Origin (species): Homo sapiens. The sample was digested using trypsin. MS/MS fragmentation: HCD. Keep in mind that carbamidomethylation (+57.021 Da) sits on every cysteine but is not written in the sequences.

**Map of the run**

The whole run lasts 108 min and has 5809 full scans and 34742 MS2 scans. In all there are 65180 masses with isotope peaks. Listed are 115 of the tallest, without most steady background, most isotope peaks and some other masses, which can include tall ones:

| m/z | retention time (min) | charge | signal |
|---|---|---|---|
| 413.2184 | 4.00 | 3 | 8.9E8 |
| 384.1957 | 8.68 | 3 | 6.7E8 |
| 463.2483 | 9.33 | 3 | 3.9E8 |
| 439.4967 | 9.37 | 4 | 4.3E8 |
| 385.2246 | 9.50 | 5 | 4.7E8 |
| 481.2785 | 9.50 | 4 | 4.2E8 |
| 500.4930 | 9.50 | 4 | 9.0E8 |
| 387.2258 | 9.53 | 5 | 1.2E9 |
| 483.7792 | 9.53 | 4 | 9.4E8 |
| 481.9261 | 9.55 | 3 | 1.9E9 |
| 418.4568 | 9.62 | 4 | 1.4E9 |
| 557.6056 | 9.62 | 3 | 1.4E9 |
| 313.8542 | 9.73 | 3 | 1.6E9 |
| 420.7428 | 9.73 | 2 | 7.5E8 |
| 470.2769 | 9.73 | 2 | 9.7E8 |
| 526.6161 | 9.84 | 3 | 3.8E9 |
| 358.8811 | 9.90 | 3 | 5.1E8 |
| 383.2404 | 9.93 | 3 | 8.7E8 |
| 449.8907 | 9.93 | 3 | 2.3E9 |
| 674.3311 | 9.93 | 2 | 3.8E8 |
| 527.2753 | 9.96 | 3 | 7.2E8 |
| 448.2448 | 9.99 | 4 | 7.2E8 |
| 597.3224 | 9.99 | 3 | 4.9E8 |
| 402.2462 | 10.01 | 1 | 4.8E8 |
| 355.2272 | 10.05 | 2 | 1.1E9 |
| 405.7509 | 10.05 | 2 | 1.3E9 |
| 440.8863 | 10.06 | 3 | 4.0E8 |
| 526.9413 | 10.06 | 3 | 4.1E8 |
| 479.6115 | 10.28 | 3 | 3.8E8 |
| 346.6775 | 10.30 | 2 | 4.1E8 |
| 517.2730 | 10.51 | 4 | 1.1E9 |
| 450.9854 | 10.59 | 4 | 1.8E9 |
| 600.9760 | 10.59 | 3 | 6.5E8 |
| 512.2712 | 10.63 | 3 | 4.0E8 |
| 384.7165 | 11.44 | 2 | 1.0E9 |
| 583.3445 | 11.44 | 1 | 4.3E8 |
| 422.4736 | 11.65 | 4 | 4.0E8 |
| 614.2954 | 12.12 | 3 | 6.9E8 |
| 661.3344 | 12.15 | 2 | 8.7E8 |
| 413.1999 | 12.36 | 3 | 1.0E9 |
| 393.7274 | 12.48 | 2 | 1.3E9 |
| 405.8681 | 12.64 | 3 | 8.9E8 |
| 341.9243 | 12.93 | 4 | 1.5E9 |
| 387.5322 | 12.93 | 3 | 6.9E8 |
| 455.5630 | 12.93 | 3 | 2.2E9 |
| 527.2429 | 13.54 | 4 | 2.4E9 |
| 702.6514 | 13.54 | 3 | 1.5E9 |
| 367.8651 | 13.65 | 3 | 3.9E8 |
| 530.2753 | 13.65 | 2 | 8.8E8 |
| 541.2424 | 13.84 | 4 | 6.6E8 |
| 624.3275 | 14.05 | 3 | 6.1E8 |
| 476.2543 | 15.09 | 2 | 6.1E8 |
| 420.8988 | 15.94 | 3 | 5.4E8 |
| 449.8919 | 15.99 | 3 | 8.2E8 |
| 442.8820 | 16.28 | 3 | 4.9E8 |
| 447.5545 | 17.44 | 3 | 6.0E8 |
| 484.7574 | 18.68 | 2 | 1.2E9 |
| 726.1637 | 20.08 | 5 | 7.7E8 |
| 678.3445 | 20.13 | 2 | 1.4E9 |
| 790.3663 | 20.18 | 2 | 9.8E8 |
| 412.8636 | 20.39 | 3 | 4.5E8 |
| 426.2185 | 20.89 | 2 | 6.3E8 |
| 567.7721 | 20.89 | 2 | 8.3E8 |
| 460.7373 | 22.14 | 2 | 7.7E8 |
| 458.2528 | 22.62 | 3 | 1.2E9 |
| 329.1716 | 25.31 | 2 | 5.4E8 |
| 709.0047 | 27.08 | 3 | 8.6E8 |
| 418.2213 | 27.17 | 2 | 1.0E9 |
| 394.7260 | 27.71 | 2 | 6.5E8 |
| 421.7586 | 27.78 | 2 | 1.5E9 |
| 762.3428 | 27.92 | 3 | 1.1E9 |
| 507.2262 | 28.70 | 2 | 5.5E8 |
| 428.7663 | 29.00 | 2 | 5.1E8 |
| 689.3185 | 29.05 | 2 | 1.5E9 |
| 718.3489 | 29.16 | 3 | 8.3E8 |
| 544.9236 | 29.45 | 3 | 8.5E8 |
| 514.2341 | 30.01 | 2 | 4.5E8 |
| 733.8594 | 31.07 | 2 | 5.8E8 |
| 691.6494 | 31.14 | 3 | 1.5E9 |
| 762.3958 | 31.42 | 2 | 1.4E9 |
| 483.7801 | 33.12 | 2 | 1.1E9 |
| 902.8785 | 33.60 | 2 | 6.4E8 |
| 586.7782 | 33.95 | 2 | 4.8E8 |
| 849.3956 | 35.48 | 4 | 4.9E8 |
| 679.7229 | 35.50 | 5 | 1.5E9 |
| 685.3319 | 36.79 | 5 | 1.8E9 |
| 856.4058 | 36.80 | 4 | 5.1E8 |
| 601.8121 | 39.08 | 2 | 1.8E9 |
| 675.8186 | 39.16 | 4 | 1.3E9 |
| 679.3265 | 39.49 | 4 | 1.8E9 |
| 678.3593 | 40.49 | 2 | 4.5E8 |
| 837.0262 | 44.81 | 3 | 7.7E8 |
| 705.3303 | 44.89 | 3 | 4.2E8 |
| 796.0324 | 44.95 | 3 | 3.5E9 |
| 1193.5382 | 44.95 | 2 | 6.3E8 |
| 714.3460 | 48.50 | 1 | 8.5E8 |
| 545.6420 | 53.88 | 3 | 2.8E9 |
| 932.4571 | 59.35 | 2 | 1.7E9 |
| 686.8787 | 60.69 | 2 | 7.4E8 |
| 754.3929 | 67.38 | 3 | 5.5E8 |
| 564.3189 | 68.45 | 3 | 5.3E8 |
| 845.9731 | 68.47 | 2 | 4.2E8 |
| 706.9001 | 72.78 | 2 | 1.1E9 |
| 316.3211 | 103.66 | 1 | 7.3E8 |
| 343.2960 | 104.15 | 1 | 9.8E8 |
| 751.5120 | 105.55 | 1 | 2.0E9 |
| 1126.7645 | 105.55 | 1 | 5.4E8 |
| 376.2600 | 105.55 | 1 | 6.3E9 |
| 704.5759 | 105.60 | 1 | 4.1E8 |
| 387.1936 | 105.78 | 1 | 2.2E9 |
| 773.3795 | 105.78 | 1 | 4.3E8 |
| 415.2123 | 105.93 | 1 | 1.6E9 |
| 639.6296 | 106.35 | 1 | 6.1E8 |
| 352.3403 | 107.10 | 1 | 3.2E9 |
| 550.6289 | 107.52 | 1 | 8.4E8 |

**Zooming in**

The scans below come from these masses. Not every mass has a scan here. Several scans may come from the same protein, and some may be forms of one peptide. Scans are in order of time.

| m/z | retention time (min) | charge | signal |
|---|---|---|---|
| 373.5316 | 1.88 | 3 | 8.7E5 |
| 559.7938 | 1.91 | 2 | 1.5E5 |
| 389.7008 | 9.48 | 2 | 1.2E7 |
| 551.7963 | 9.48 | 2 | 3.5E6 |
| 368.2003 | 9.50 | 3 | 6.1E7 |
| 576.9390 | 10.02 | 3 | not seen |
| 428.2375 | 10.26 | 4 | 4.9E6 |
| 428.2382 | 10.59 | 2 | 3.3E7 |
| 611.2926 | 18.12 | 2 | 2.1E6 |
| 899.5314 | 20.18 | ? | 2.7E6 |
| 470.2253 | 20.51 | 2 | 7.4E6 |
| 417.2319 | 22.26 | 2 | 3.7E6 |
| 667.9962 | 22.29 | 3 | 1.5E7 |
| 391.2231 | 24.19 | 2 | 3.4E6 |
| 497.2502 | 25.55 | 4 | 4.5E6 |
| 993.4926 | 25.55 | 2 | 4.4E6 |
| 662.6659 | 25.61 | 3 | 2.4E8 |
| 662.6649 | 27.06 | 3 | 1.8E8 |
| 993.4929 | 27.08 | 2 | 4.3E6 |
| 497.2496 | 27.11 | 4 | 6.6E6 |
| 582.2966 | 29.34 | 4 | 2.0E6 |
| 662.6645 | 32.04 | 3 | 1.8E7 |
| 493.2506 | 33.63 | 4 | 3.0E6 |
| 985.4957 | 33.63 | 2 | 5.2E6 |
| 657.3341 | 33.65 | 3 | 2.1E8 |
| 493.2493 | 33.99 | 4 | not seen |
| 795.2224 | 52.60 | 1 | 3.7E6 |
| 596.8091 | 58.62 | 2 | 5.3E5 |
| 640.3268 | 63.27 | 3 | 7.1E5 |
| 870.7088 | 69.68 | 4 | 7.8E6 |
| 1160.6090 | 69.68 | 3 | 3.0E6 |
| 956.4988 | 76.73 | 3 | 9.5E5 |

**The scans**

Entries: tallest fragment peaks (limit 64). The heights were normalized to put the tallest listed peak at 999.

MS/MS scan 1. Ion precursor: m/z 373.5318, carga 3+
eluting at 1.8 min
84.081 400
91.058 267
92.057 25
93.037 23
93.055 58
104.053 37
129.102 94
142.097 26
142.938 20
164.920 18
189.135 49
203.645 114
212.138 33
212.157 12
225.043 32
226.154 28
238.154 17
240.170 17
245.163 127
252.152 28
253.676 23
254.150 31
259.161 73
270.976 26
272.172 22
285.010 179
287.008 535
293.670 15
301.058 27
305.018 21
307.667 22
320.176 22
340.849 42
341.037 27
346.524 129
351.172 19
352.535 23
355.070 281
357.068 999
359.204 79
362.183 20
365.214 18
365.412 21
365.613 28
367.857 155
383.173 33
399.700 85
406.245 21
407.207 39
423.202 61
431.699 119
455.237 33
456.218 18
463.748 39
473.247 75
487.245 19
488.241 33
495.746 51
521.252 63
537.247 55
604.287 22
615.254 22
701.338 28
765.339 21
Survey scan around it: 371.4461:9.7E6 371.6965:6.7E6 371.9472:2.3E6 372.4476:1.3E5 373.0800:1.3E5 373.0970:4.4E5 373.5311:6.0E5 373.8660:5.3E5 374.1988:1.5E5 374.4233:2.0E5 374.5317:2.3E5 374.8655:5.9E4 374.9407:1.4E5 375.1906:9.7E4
Assignments:
y1: 189.135
y2: 320.176
y3: 407.207
y4: 521.252
y6: 765.339
y6++: 383.173
y7++: 431.699
y8++: 495.746
b2++: 129.102
b4++: 226.154
y5-CH4SO: 604.287
y6-CH4SO: 701.338
y6-CH4SO++: 351.172
y7-CH4SO++: 399.700
y8-CH4SO++: 463.748
b2-NH3: 240.170
precursor-NH3+++: 367.857
imm(K-NH3): 84.081
imm(M): 104.053
Ranking:
- KKPPM(+15.99)NSMR(+14.02): fair, 75%
- KKPPMNSM(+15.99)R(+14.02): speculative, 15%
Localization is not certain.

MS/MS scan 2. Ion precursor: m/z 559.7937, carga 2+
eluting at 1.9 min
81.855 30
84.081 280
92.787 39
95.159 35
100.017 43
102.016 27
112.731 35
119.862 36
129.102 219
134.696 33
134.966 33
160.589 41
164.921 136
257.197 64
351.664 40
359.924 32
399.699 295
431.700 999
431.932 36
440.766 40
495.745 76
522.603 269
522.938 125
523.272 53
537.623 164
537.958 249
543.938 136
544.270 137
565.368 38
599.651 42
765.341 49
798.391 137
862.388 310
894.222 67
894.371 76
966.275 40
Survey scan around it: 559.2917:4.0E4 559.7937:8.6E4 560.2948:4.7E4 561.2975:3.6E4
Assignments:
y6: 765.341
y7: 862.388
y7++: 431.700
y8++: 495.745
b2: 257.197
y7-CH4SO: 798.391
y7-CH4SO++: 399.699
imm(K-NH3): 84.081
Ranking:
- KKPPM(+15.99)NSMR(+14.02): tentative, 45%
- KKPPMNSM(+15.99)R(+14.02): tentative, 45%
Localization is not certain.

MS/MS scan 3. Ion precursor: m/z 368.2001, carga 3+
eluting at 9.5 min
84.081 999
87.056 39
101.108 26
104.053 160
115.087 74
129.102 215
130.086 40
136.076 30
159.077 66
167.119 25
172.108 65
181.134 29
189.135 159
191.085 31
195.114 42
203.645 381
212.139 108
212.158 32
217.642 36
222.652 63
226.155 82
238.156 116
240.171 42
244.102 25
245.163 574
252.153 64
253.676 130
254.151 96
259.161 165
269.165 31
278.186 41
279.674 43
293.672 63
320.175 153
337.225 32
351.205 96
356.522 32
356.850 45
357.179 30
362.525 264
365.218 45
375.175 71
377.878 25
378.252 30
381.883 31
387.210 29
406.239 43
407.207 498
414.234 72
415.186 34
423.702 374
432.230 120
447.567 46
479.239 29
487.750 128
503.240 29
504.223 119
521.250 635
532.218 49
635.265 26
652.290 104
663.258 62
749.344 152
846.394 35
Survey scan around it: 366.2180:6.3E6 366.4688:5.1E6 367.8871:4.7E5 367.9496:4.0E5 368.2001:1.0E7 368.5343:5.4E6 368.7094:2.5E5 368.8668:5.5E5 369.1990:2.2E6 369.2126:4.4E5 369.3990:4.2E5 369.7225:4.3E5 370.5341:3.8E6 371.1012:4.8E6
Assignments:
y1: 189.135
y2: 320.175
y3: 407.207
y4: 521.250
y5: 652.290
y6: 749.344
y6++: 375.175
y7: 846.394
y7++: 423.702
y8++: 487.750
b2++: 129.102
b4++: 226.155
y1-NH3: 172.108
y4-H2O: 503.240
y4-NH3: 504.223
y5-NH3: 635.265
y7-NH3++: 415.186
y8-NH3++: 479.239
b2-NH3: 240.171
b3-NH3: 337.225
b4-NH3++: 217.642
a1: 101.108
precursor-NH3+++: 362.525
internal PP-CO: 167.119
internal PP: 195.114
imm(K-NH3): 84.081
imm(N): 87.056
imm(M): 104.053
Ranking:
- KKPPMNSMR(+14.02): firm, 99%

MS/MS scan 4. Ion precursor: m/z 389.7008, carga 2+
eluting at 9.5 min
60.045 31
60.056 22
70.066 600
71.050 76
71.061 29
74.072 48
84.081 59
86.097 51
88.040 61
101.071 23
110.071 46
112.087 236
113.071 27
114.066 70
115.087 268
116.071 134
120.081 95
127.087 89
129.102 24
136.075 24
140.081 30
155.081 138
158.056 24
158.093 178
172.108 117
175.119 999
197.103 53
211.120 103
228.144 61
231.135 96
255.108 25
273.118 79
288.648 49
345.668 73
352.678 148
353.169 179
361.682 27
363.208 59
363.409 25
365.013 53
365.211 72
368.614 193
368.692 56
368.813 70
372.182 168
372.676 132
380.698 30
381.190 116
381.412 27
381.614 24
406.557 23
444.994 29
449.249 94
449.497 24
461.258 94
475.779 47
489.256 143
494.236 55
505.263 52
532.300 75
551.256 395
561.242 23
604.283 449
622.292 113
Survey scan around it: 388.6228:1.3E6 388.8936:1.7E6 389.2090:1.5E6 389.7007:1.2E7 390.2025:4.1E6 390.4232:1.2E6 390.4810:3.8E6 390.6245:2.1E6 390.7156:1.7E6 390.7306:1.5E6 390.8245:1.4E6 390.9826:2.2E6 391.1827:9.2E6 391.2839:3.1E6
Assignments:
y1: 175.119
y4: 494.236
y5: 551.256
b2: 228.144
b5: 489.256
b6: 604.283
y1-NH3: 158.093
y2-NH3: 273.118
y6-NH3++: 352.678
b2-NH3: 211.120
a5: 461.258
precursor-H2O++: 380.698
precursor-NH3++: 381.190
imm(D): 88.040
imm(R-NH3): 112.087
imm(F): 120.081
Ranking:
- GR(+14.02)GGFDR: tentative, 60%
- something unlisted: tentative, 40%

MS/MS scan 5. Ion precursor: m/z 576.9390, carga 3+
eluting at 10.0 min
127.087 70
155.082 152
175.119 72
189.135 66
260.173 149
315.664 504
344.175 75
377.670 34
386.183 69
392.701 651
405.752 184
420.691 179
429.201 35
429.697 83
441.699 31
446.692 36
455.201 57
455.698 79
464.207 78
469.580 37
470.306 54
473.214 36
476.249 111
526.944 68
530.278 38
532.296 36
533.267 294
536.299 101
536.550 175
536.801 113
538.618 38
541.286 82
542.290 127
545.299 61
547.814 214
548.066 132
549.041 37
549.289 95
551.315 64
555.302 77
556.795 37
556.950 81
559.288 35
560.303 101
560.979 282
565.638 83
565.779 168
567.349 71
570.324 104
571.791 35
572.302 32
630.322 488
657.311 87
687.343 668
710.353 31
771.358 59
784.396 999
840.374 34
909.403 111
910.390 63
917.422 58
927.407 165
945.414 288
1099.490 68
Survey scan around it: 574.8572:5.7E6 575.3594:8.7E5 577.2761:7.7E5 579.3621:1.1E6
Assignments:
y1: 189.135
y2: 260.173
y4: 476.249
y5: 533.267
y6: 630.322
y6++: 315.664
y7: 687.343
y7++: 344.175
y8: 784.396
y8++: 392.701
b2: 155.082
b4: 429.201
b5: 542.290
b6: 657.311
b7: 771.358
b7++: 386.183
b8++: 429.697
b9: 945.414
b9++: 473.214
b11: 1099.490
b7-NH3++: 377.670
b8-H2O: 840.374
b8-H2O++: 420.691
b9-H2O: 927.407
b9-H2O++: 464.207
a2: 127.087
a9: 917.422
Ranking:
- GPHHLDNSSPGPGSEAR(+14.02): firm, 99%

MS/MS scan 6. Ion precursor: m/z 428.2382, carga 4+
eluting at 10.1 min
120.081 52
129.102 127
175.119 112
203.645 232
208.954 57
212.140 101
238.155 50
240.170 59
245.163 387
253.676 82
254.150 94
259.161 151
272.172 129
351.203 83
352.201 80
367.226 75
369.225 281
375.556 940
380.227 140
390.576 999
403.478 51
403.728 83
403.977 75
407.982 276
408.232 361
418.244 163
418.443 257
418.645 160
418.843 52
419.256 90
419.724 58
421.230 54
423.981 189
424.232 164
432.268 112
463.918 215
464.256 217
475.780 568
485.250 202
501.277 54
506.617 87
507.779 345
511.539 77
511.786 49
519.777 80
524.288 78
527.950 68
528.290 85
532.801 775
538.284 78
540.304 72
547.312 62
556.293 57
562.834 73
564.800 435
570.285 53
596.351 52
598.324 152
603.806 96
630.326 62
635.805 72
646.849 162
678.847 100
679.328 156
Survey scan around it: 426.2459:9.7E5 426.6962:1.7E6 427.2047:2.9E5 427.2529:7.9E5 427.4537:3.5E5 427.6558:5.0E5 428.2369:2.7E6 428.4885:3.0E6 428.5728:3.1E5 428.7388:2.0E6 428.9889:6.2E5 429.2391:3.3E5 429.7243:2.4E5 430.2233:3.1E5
Assignments:
y1: 175.119
y2: 272.172
y3: 369.225
y6: 596.351
y9++: 507.779
y10++: 564.800
y11++: 630.326
y12++: 678.847
y13+++: 485.250
y14+++: 527.950
b2++: 129.102
y3-NH3: 352.201
y9-CH4SO++: 475.780
y10-CH4SO++: 532.801
y10-NH3++: 556.293
y11-CH4SO++: 598.324
y12-CH4SO++: 646.849
b2-NH3: 240.170
precursor-NH3++++: 423.981
precursor-NH3++++ isotope: 424.232
Ranking:
- KKPPMNSM(+15.99)R(+28.03)GGLPPR: good, 90%

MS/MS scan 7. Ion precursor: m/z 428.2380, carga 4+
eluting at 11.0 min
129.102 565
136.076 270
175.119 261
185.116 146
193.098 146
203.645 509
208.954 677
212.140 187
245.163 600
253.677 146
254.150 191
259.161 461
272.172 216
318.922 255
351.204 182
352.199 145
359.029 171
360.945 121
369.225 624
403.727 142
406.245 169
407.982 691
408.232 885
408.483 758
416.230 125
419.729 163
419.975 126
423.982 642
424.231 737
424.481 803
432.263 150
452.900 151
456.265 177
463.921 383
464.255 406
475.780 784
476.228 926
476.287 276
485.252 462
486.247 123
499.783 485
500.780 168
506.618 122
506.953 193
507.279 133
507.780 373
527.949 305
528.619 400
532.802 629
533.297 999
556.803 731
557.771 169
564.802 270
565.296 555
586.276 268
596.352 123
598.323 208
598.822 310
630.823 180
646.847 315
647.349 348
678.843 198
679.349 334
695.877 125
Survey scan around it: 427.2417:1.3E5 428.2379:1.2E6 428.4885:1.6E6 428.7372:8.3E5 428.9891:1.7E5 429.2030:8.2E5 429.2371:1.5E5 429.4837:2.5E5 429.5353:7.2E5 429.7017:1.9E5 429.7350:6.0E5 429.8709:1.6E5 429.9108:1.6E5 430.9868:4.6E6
Same precursor as scan 6. A modification may sit on another residue here, which would move the fragments between the two sites. The peaks in common include scan 6's b2++, y1, y2, y3, y6, y12++, y13+++ and y14+++.
Assignments:
y1: 175.119
y2: 272.172
y3: 369.225
y3++: 185.116
y6: 596.352
y8++: 456.265
y9++: 499.783
y10++: 556.803
y12++: 678.843
y12+++: 452.900
y13+++: 485.252
y14+++: 527.949
b2++: 129.102
y3-NH3: 352.199
y12-CH4SO++: 646.847
precursor-NH3++++: 423.982
precursor-NH3++++ isotope: 424.231
precursor-NH3++++ 2nd isotope: 424.481
y12-CH4SO++ isotope: 647.349
Ranking:
- KKPPM(+15.99)NSMR(+28.03)GGLPPR: fair, 75%
- KKPPMNSM(+15.99)R(+28.03)GGLPPR: speculative, 10%
- something unlisted: speculative, 15%
Localization is not certain.

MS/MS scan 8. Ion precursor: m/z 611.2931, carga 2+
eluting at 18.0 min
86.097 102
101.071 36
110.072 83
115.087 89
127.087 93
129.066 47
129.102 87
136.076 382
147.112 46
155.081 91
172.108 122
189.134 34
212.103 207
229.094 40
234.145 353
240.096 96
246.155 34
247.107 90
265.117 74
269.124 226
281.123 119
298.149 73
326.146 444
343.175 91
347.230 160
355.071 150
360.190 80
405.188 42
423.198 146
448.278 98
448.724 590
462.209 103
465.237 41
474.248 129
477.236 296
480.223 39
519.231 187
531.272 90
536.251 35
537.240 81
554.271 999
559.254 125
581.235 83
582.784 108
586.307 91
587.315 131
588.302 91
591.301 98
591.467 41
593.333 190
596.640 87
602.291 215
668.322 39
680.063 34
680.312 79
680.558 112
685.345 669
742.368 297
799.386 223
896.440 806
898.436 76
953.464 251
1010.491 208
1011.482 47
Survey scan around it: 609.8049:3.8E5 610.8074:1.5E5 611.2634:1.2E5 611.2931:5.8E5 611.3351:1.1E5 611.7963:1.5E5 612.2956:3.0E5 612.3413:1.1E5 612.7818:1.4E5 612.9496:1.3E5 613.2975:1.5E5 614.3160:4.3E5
Assignments:
y1: 189.134
y2: 246.155
y4: 474.248
y5: 531.272
y7: 685.345
y7++: 343.175
y8: 742.368
y9: 799.386
y10: 896.440
y10++: 448.724
y11: 953.464
y11++: 477.236
y12: 1010.491
y13++: 554.271
y14++: 582.784
b3: 212.103
b4: 269.124
b5: 326.146
b6: 423.198
b7: 480.223
b8: 537.240
y1-NH3: 172.108
y7-NH3: 668.322
b6-H2O: 405.188
b7-H2O: 462.209
b8-H2O: 519.231
a5: 298.149
precursor-H2O++: 602.291
internal GP-CO: 127.087
internal GP: 155.081
Ranking:
- GGPGGPGGPGGPMGR(+14.02): firm, 99%

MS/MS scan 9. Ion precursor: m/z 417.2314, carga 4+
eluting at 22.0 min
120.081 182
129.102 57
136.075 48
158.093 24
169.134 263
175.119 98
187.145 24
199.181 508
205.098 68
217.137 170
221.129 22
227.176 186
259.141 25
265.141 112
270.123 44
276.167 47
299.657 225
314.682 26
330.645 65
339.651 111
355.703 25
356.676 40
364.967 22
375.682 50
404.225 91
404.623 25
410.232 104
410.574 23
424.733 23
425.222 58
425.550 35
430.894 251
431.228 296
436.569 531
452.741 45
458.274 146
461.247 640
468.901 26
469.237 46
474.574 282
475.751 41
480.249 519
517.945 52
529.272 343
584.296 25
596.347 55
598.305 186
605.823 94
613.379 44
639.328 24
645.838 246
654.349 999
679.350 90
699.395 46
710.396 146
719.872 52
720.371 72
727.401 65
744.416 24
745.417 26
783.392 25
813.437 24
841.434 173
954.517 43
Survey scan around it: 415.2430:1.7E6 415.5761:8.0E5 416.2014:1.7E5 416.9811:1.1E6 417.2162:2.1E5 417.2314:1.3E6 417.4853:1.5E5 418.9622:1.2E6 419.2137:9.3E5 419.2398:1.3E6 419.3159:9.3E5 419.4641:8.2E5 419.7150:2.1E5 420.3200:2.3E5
Assignments: none made
Ranking: not identified

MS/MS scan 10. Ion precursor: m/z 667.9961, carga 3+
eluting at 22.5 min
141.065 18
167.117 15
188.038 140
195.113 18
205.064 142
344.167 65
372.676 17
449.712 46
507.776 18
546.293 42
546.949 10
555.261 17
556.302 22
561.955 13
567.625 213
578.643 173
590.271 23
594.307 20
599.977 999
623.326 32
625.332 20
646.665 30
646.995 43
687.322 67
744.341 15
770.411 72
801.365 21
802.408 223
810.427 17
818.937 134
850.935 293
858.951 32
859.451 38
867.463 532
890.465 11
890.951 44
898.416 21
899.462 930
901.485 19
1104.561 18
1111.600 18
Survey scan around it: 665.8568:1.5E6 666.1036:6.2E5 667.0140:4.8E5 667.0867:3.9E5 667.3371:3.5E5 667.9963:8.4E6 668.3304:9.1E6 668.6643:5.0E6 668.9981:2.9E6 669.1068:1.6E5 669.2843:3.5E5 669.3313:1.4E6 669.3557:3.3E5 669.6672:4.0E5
Assignments:
y6: 590.271
y7: 687.322
y7++: 344.167
y8: 744.341
y8++: 372.676
y9: 801.365
y10: 898.416
y10++: 449.712
y13++: 555.261
y18++: 802.408
y19++: 850.935
y19+++: 567.625
y20++: 899.462
y20+++: 599.977
b2: 205.064
b12: 1104.561
y7-CH4SO: 623.326
y18-CH4SO++: 770.411
y19-CH4SO++: 818.937
y20-CH4SO++: 867.463
y20-NH3++: 890.951
b2-CH4SO: 141.065
precursor-CH4SO+++: 646.665
internal PP-CO: 167.117
internal PP: 195.113
precursor-CH4SO+++ isotope: 646.995
Ranking:
- GM(+15.99)PPPLR(+14.02)GGPGGPGGPGGPM(+15.99)GR: good, 90%

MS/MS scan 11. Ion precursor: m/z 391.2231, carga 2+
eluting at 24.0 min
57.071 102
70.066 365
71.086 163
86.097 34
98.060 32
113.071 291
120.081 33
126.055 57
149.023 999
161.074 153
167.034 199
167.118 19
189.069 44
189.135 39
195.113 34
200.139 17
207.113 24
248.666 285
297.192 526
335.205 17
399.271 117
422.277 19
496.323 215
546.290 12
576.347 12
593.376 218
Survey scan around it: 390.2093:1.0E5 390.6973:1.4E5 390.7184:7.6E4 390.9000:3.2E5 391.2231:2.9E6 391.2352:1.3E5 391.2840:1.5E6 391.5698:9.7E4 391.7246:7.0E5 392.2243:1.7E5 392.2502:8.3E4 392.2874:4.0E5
Assignments:
y1: 189.135
y3: 399.271
y4: 496.323
y4++: 248.666
y5: 593.376
y5++: 297.192
b2: 189.069
y5-NH3: 576.347
a2: 161.074
internal PP-CO: 167.118
internal PP: 195.113
imm(P): 70.066
imm(L/I): 86.097
Ranking:
- GMPPPLR(+14.02): fair, 80%
- something unlisted: speculative, 20%

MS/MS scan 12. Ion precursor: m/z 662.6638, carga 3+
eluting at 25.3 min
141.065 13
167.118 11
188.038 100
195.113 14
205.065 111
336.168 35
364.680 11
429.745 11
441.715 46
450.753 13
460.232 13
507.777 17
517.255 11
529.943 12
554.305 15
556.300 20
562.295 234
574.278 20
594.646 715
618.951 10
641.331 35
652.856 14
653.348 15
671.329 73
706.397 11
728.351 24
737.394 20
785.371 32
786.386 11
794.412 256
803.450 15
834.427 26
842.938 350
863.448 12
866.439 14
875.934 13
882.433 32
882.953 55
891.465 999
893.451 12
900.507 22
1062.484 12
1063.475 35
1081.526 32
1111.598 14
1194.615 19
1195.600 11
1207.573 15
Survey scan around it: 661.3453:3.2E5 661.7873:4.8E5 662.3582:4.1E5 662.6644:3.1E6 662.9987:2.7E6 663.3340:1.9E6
Against scan 10, the neutral mass is about 16.00 Da lighter. Recurring here: scan 10's b2. Moved by the same mass, divided by the ion's charge: scan 10's y6 to 574.278, y7 to 671.329, y7++ to 336.168, y8 to 728.351, y8++ to 364.680.
Assignments:
y4: 460.232
y5: 517.255
y6: 574.278
y7: 671.329
y7++: 336.168
y8: 728.351
y8++: 364.680
y9: 785.371
y10: 882.433
y10++: 441.715
y15: 1207.573
y18++: 794.412
y19++: 842.938
y19+++: 562.295
y20++: 891.465
y20+++: 594.646
b2: 205.065
y19-NH3++: 834.427
y20-NH3++: 882.953
b2-CH4SO: 141.065
precursor-CH4SO+++: 641.331
internal PP-CO: 167.118
internal PP: 195.113
Ranking:
- GM(+15.99)PPPLR(+14.02)GGPGGPGGPGGPMGR: firm, 99%

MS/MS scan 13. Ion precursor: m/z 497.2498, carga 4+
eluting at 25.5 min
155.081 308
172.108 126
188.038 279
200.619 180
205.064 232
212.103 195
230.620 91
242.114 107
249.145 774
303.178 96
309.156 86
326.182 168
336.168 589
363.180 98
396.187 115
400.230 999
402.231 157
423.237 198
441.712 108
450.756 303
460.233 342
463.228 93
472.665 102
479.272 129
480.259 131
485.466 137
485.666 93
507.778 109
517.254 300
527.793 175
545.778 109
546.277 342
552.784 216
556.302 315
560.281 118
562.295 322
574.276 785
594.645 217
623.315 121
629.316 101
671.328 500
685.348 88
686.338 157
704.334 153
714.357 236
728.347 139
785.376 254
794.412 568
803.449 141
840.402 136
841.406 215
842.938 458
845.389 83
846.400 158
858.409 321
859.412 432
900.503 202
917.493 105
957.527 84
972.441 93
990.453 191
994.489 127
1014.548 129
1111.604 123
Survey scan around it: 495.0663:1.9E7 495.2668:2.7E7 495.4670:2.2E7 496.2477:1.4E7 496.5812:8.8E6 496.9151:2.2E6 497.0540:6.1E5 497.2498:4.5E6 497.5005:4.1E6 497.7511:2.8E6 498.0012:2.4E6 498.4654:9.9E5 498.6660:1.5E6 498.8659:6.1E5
Same neutral mass as scan 12, at another charge and at about the same time. Shared peaks include that scan's y7++, y8, y9, y10++, y18++, y19++, y19+++ and y20+++.
Assignments:
y3: 363.180
y4: 460.233
y4++: 230.620
y5: 517.254
y6: 574.276
y7: 671.328
y7++: 336.168
y8: 728.347
y9: 785.376
y10++: 441.712
y18++: 794.412
y19++: 842.938
y19+++: 562.295
y20+++: 594.645
b2: 205.064
b12++: 552.784
internal GGP: 212.103
internal PGGP: 309.156
Ranking:
- GM(+15.99)PPPLR(+14.02)GGPGGPGGPGGPMGR: firm, 99%

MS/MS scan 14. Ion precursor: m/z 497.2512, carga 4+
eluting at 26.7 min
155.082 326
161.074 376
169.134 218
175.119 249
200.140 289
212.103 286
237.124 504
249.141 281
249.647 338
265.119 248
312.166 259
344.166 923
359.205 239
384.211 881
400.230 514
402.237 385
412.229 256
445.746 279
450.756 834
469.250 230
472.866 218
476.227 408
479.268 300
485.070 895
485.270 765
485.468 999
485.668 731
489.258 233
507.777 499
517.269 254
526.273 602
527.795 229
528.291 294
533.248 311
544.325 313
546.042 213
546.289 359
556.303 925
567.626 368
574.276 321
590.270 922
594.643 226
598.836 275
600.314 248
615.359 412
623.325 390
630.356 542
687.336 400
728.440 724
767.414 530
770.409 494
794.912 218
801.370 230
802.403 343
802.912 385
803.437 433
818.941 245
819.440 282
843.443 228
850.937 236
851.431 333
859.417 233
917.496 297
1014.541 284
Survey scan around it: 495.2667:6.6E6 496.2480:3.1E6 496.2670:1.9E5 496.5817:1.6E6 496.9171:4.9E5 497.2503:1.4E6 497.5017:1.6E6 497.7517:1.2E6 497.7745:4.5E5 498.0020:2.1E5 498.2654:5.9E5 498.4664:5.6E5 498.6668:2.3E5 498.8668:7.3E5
Against scan 10, the neutral mass is about 15.99 Da lighter. The peaks in common include that scan's y6, y7++, y9, y18++, y19++ and y19+++.
Assignments:
y1: 175.119
y4: 476.227
y5: 533.248
y6: 590.270
y7++: 344.166
y9: 801.370
y18++: 802.403
y19++: 850.937
y19+++: 567.626
y4-CH4SO: 412.229
y5-CH4SO: 469.250
y6-CH4SO: 526.273
y7-CH4SO: 623.325
y7-CH4SO++: 312.166
y18-CH4SO++: 770.409
y19-CH4SO++: 818.941
a2: 161.074
y18++ isotope: 802.912
y19-CH4SO++ isotope: 819.440
y19++ isotope: 851.431
Ranking:
- GMPPPLR(+14.02)GGPGGPGGPGGPM(+15.99)GR: good, 90%

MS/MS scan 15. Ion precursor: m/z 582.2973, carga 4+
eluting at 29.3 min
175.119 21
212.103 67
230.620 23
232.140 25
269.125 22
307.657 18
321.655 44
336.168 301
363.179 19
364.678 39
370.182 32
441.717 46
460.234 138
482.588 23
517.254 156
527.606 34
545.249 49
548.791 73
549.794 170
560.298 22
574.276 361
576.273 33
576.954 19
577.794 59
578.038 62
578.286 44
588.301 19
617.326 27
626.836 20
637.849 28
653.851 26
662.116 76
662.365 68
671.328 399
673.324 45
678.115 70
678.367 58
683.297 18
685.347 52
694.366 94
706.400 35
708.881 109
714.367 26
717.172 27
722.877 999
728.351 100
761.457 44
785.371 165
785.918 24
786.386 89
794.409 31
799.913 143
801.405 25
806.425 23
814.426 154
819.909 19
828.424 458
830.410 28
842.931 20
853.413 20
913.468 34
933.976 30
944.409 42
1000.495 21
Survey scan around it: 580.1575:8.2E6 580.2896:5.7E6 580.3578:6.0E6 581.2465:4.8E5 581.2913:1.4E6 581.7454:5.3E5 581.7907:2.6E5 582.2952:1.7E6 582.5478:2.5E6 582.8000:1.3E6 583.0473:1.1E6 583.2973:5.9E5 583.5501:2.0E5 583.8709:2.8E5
Compared with scan 13, the neutral mass is about 340.19 Da heavier. The peaks in common include that scan's y6, y7, y7++, y8, y9, y10++, y18++ and y19++. Moved by the same mass, divided by the ion's charge: that scan's b2 to 545.249 (b5 here), b12++ to 722.877 (b15++ here).
Assignments:
y1: 175.119
y2: 232.140
y3: 363.179
y4: 460.234
y4++: 230.620
y5: 517.254
y6: 574.276
y7: 671.328
y7++: 336.168
y8: 728.351
y8++: 364.678
y9: 785.371
y10++: 441.717
y18++: 794.409
y19++: 842.931
b5: 545.249
b6++: 321.655
b7++: 370.182
b12++: 617.326
b14++: 694.366
b15++: 722.877
b17++: 799.913
b18++: 828.424
b21++: 933.976
b15-NH3++: 714.367
b18-NH3++: 819.909
precursor-H2O++++: 577.794
precursor-NH3++++: 578.038
internal GGP: 212.103
internal GGPG: 269.125
precursor-NH3++++ isotope: 578.286
Ranking:
- EGR(+14.02)GMPPPLR(+14.02)GGPGGPGGPGGPMGR: fair, 80%
- something unlisted: speculative, 20%

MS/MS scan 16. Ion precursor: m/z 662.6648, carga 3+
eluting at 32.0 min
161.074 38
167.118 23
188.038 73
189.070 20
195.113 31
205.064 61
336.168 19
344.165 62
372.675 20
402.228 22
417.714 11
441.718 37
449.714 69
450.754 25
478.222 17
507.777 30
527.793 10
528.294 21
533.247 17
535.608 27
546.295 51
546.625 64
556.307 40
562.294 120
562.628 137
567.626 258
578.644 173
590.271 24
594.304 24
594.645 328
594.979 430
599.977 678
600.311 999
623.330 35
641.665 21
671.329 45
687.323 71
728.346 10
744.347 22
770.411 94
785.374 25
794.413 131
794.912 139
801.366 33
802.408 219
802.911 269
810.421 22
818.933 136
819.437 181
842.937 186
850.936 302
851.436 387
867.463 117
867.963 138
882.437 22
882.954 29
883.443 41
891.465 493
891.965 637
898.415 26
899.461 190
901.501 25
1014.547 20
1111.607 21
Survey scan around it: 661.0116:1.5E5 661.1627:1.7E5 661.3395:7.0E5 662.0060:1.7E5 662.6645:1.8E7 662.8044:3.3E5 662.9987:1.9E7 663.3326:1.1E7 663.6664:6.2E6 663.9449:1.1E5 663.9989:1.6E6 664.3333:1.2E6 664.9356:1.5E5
The same neutral mass as scan 14, in a different charge state, but 5 min later. Shared peaks include scan 14's y5, y6, y7++, y9, y18++, y19++ and y19+++.
Assignments:
y5: 533.247
y6: 590.271
y7: 687.323
y7++: 344.165
y8: 744.347
y8++: 372.675
y9: 801.366
y10: 898.415
y10++: 449.714
y11++: 478.222
y18++: 802.408
y19++: 850.936
y19+++: 567.626
y20++: 899.461
y20+++: 599.977
b2: 189.070
y7-CH4SO: 623.330
y10-CH4SO++: 417.714
y18-CH4SO++: 770.411
y19-CH4SO++: 818.933
y20-CH4SO++: 867.463
a2: 161.074
y20+++ isotope: 600.311
y18++ isotope: 802.911
y19-CH4SO++ isotope: 819.437
y19++ isotope: 851.436
y20-CH4SO++ isotope: 867.963
Ranking:
- GMPPPLR(+14.02)GGPGGPGGPGGPM(+15.99)GR: good, 90%

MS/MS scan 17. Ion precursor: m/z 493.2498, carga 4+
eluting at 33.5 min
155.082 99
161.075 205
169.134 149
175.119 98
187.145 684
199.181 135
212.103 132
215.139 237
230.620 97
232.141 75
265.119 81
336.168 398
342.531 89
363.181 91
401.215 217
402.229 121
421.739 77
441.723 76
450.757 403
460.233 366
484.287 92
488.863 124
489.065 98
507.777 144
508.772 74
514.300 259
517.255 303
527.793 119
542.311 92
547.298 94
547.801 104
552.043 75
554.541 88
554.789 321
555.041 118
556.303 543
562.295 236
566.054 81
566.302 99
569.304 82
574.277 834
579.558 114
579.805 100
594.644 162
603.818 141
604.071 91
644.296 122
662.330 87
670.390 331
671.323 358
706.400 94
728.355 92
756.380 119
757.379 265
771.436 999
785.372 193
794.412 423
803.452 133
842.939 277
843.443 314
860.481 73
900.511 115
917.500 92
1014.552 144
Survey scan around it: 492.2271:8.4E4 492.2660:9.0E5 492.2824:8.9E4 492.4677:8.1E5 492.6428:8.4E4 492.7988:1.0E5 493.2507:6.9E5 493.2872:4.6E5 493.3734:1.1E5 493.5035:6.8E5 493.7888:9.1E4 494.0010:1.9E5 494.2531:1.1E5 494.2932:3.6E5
Against scan 12, this peptide measures about 16.00 Da lighter. Shared peaks include scan 12's y7, y7++, y8, y9, y18++, y19++, y19+++ and y20+++.
Assignments:
y1: 175.119
y2: 232.141
y3: 363.181
y4: 460.233
y4++: 230.620
y5: 517.255
y6: 574.277
y7: 671.323
y7++: 336.168
y8: 728.355
y9: 785.372
y18++: 794.412
y19++: 842.939
y19+++: 562.295
y20+++: 594.644
a2: 161.075
internal GGP: 212.103
y19++ isotope: 843.443
Ranking:
- GMPPPLR(+14.02)GGPGGPGGPGGPMGR: firm, 99%

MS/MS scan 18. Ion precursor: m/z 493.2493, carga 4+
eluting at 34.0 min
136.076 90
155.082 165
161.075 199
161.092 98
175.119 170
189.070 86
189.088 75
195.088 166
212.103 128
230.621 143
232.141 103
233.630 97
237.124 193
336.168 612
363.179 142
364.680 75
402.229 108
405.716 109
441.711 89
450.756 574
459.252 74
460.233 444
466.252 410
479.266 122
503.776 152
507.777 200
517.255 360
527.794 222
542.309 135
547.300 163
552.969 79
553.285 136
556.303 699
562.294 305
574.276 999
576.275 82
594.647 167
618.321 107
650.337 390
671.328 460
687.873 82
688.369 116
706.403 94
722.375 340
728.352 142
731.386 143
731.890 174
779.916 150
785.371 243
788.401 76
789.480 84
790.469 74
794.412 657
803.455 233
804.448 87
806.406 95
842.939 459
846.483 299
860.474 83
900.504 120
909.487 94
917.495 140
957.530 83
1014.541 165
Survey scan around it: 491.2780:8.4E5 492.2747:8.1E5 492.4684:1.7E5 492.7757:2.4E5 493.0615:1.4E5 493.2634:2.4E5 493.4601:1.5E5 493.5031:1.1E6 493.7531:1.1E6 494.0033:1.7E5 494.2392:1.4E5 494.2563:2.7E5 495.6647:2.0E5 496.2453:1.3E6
Same precursor as scan 17. Shared peaks include that scan's y7, y7++, y8, y9, y18++, y19++, y19+++ and y20+++.
Assignments:
y1: 175.119
y2: 232.141
y3: 363.179
y4: 460.233
y4++: 230.621
y5: 517.255
y6: 574.276
y7: 671.328
y7++: 336.168
y8: 728.352
y8++: 364.680
y9: 785.371
y18++: 794.412
y19++: 842.939
y19+++: 562.294
y20+++: 594.647
b2: 189.070
b15++: 650.337
a2: 161.075
internal GP: 155.082
internal GGP: 212.103
Ranking:
- GMPPPLR(+14.02)GGPGGPGGPGGPMGR: firm, 99%

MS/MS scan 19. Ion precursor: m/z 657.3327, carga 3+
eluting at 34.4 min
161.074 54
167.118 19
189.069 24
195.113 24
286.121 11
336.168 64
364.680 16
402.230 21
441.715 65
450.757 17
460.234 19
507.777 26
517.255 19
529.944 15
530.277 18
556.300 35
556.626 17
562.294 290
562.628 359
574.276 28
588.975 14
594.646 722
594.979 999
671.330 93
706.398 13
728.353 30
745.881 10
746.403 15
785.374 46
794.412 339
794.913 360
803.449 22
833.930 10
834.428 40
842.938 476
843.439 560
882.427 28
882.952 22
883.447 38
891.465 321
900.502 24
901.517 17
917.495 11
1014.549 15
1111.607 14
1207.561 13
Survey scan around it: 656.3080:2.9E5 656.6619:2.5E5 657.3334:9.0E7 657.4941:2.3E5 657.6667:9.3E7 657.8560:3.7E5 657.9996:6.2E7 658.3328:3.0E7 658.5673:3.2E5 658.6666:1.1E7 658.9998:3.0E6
The same neutral mass as scan 17, in a different charge state. Recurring here: that scan's y7, y7++, y8, y9, y18++, y19++, y19+++ and y20+++.
Assignments:
y4: 460.234
y5: 517.255
y6: 574.276
y7: 671.330
y7++: 336.168
y8: 728.353
y8++: 364.680
y9: 785.374
y10: 882.427
y10++: 441.715
y15: 1207.561
y17++: 745.881
y18++: 794.412
y19++: 842.938
y19+++: 562.294
y20++: 891.465
y20+++: 594.646
b2: 189.069
b3: 286.121
y19-NH3++: 834.428
y20-NH3++: 882.952
b7-NH3: 746.403
a2: 161.074
y19+++ isotope: 562.628
y20+++ isotope: 594.979
y18++ isotope: 794.913
y19++ isotope: 843.439
y20-NH3++ isotope: 883.447
Ranking:
- GMPPPLR(+14.02)GGPGGPGGPGGPMGR: firm, 99%

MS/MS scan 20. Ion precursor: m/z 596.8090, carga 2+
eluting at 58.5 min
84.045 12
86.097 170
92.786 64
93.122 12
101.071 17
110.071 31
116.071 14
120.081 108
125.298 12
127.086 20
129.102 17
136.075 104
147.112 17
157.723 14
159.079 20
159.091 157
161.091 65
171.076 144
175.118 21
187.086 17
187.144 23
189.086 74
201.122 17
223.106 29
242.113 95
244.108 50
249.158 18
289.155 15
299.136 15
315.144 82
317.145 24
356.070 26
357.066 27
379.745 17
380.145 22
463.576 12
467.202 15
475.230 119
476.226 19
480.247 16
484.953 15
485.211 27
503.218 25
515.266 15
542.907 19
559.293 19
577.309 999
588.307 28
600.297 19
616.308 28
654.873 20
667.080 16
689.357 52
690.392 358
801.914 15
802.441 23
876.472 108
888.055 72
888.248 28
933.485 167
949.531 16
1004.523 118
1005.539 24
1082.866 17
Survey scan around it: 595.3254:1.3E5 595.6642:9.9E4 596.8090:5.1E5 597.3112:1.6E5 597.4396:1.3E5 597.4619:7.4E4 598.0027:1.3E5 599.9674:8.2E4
Assignments:
y5: 577.309
y5++: 289.155
y6: 690.392
y7: 876.472
y8: 933.485
y9: 1004.523
b2: 189.086
b4: 317.145
b5: 503.218
b6: 616.308
y5-H2O: 559.293
b2-H2O: 171.076
b3-H2O: 242.113
b4-H2O: 299.136
b5-H2O: 485.211
a2: 161.091
a5: 475.230
a6: 588.307
internal GW: 244.108
internal AGW: 315.144
imm(L/I): 86.097
imm(F): 120.081
imm(W): 159.091
Ranking:
- TSAGWLPSFGR(+14.02): firm, 99%

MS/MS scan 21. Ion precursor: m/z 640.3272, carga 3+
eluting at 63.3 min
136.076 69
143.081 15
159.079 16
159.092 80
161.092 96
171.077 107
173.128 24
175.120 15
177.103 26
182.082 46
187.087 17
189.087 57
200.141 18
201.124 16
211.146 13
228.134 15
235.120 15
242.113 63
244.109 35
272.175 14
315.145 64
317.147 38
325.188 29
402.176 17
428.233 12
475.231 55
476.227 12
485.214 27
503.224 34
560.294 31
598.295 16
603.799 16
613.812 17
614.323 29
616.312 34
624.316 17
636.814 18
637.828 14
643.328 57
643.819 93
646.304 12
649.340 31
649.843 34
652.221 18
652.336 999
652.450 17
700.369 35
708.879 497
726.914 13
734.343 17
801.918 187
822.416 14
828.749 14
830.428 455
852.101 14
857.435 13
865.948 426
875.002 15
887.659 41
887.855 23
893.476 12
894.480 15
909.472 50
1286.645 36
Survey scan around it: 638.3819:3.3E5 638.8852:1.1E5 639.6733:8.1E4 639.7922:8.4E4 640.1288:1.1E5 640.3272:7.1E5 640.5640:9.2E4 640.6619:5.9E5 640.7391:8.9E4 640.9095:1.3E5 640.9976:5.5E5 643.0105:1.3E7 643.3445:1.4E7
Compared with scan 20, this peptide measures about 726.36 Da heavier. Shared peaks include that scan's b2, b4, b5 and b6. Shifted by that mass, divided by the ion's charge: that scan's y5++ to 652.336 (y11++ here).
Assignments:
y1: 175.120
y5: 646.304
y9++: 560.294
y11++: 652.336
y12++: 708.879
y13++: 801.918
y14++: 830.428
y15++: 865.948
y16++: 909.472
b2: 189.087
b4: 317.147
b5: 503.224
b6: 616.312
y5-NH3++: 315.145
y11-NH3: 1286.645
y11-H2O++: 643.328
y11-NH3++: 643.819
y12-NH3++: 700.369
y15-NH3++: 857.435
b2-H2O: 171.077
b3-H2O: 242.113
b5-H2O: 485.214
b6-H2O: 598.295
a2: 161.092
a5: 475.231
internal LP: 211.146
internal GW: 244.109
internal SAGW: 402.176
internal AGWL: 428.233
imm(W): 159.092
Ranking:
- TSAGWLPSFGR(+14.02)VWNNGR: firm, 99%

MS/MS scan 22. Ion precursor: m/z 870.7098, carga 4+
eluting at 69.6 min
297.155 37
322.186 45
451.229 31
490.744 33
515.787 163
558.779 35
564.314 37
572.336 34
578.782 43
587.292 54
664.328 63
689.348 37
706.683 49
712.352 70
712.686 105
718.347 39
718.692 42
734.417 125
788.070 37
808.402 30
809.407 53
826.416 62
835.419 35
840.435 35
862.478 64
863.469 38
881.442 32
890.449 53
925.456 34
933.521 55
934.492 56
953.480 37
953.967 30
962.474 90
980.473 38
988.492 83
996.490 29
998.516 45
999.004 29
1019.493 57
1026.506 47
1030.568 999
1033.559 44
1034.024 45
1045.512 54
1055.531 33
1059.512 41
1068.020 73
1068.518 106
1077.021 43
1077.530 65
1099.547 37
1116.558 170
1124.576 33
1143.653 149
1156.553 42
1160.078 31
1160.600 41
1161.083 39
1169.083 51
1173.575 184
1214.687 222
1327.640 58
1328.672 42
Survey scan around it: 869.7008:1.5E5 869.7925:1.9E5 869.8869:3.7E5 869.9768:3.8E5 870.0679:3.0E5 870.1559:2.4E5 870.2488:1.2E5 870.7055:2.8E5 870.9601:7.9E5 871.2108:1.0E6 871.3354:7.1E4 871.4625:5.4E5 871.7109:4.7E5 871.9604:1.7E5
Assignments:
y2: 322.186
y3: 451.229
y4: 564.314
y6: 734.417
y7: 862.478
y8: 933.521
y9: 1030.568
y9++: 515.787
y10: 1143.653
y10++: 572.336
y11: 1214.687
b10: 988.492
b11: 1045.512
b12: 1116.558
b12++: 558.779
b13: 1173.575
b13++: 587.292
b15: 1327.640
b15++: 664.328
b19++: 826.416
b20++: 890.449
b22++: 962.474
b23++: 1026.506
b24++: 1077.021
b26++: 1169.083
b13-NH3: 1156.553
b13-NH3++: 578.782
b20-H2O++: 881.442
b21-NH3++: 925.456
b22-NH3++: 953.967
b24-H2O++: 1068.020
b24-NH3++: 1068.518
b26-H2O++: 1160.078
internal PAQ: 297.155
b24++ isotope: 1077.530
Ranking:
- QTVNR(+14.02)GGGGFGAGPGPGGLQSGQTIALPAQGLIEFR: firm, 99%

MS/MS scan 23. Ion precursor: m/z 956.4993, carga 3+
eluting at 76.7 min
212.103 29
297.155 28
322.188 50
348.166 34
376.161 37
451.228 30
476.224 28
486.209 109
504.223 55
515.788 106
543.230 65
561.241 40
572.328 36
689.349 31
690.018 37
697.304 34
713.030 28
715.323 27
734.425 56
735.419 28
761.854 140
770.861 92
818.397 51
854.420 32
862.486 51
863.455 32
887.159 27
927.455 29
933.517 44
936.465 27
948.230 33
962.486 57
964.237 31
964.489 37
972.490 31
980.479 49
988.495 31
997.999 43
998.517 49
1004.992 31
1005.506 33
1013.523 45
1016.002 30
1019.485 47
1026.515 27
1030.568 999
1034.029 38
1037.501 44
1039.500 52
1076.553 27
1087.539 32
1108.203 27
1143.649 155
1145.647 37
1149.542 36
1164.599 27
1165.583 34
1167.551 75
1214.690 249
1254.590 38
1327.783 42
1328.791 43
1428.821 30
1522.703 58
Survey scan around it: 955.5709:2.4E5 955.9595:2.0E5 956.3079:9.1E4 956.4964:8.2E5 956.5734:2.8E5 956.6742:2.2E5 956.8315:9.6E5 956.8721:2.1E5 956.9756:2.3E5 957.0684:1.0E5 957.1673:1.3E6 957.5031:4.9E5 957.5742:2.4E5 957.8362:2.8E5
Against scan 22, this peptide measures about 612.33 Da lighter. Shared peaks include that scan's y6, y7, y8, y9, y9++, y10, y10++ and y11. Moved by the same mass: scan 22's b10 to 376.161 (b5 here), b12 to 504.223 (b7 here), b13 to 561.241 (b8 here), b15 to 715.323 (b10 here).
Assignments:
y2: 322.188
y3: 451.228
y6: 734.425
y7: 862.486
y8: 933.517
y9: 1030.568
y9++: 515.788
y10: 1143.649
y10++: 572.328
y11: 1214.690
y12: 1327.783
y13: 1428.821
b5: 376.161
b7: 504.223
b8: 561.241
b10: 715.323
b14: 1039.500
b15: 1167.551
b16: 1254.590
y9-NH3: 1013.523
b7-H2O: 486.209
b8-H2O: 543.230
b10-H2O: 697.304
b15-H2O: 1149.542
b19-H2O: 1522.703
a5: 348.166
a7: 476.224
internal GPG: 212.103
internal PAQ: 297.155
y12 isotope: 1328.791
Ranking:
- GGGGFGAGPGPGGLQSGQTIALPAQGLIEFR: firm, 99%

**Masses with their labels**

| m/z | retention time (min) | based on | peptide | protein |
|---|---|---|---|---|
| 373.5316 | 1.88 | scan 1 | KKPPM(+15.99)NSMR(+14.02) (site uncertain) | EWSR1 |
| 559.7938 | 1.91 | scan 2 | KKPPM(+15.99)NSMR(+14.02) (site uncertain) | EWSR1 |
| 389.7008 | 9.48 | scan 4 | GR(+14.02)GGFDR (uncertain) | EWSR1 (or a close relative), if the peptide is right |
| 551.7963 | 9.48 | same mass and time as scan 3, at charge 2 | KKPPMNSMR(+14.02) | EWSR1 |
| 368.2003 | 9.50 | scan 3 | KKPPMNSMR(+14.02) | EWSR1 |
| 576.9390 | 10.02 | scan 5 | GPHHLDNSSPGPGSEAR(+14.02) | ATXN2L |
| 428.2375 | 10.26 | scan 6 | KKPPMNSM(+15.99)R(+28.03)GGLPPR | EWSR1 |
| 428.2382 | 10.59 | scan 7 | KKPPM(+15.99)NSMR(+28.03)GGLPPR (site uncertain) | EWSR1 |
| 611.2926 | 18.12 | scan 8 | GGPGGPGGPGGPMGR(+14.02) | EWSR1 |
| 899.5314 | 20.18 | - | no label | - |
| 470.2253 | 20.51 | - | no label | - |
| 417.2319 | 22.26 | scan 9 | no label | - |
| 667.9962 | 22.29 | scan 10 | GM(+15.99)PPPLR(+14.02)GGPGGPGGPGGPM(+15.99)GR | EWSR1 |
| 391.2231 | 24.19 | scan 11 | GMPPPLR(+14.02) (uncertain) | EWSR1, if the peptide is right |
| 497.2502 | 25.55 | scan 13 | GM(+15.99)PPPLR(+14.02)GGPGGPGGPGGPMGR | EWSR1 |
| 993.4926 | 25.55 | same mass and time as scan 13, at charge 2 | GM(+15.99)PPPLR(+14.02)GGPGGPGGPGGPMGR | EWSR1 |
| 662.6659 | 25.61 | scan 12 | GM(+15.99)PPPLR(+14.02)GGPGGPGGPGGPMGR | EWSR1 |
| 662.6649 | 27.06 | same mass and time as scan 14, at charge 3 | GMPPPLR(+14.02)GGPGGPGGPGGPM(+15.99)GR | EWSR1 |
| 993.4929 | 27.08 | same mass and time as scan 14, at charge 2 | GMPPPLR(+14.02)GGPGGPGGPGGPM(+15.99)GR | EWSR1 |
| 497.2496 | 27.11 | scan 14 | GMPPPLR(+14.02)GGPGGPGGPGGPM(+15.99)GR | EWSR1 |
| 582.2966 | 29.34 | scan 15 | EGR(+14.02)GMPPPLR(+14.02)GGPGGPGGPGGPMGR (uncertain) | EWSR1, if the peptide is right |
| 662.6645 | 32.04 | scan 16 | GMPPPLR(+14.02)GGPGGPGGPGGPM(+15.99)GR | EWSR1 |
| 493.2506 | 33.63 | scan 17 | GMPPPLR(+14.02)GGPGGPGGPGGPMGR | EWSR1 |
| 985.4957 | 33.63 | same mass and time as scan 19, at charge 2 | GMPPPLR(+14.02)GGPGGPGGPGGPMGR | EWSR1 |
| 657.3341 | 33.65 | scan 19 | GMPPPLR(+14.02)GGPGGPGGPGGPMGR | EWSR1 |
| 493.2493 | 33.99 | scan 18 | GMPPPLR(+14.02)GGPGGPGGPGGPMGR | EWSR1 |
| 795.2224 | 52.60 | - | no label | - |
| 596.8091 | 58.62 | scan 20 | TSAGWLPSFGR(+14.02) | CENATAC |
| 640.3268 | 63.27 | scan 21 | TSAGWLPSFGR(+14.02)VWNNGR | CENATAC |
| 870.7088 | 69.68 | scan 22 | QTVNR(+14.02)GGGGFGAGPGPGGLQSGQTIALPAQGLIEFR | PURB |
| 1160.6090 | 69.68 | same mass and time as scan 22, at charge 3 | QTVNR(+14.02)GGGGFGAGPGPGGLQSGQTIALPAQGLIEFR | PURB |
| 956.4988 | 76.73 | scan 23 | GGGGFGAGPGPGGLQSGQTIALPAQGLIEFR | PURB |

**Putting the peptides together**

- Scans 1, 2, 3, 6, 7, 8, 10, 12, 13, 14, 16, 17, 18 and 19: 4 peptides of RNA-binding protein EWS (EWSR1, Q01844). These scans cover residues 447-461 and 465-486 of its 656 residues. Scans 4, 11 and 15 may belong here too.
- Scans 20 and 21: 2 peptides of Centrosomal AT-AC splicing factor (CENATAC, Q86UT8). These scans cover residues 292-308 of its 332 residues.
- Scans 22 and 23: 2 peptides of Transcriptional regulator protein Pur-beta (PURB, Q96QR8). These scans cover residues 148-183 of its 312 residues.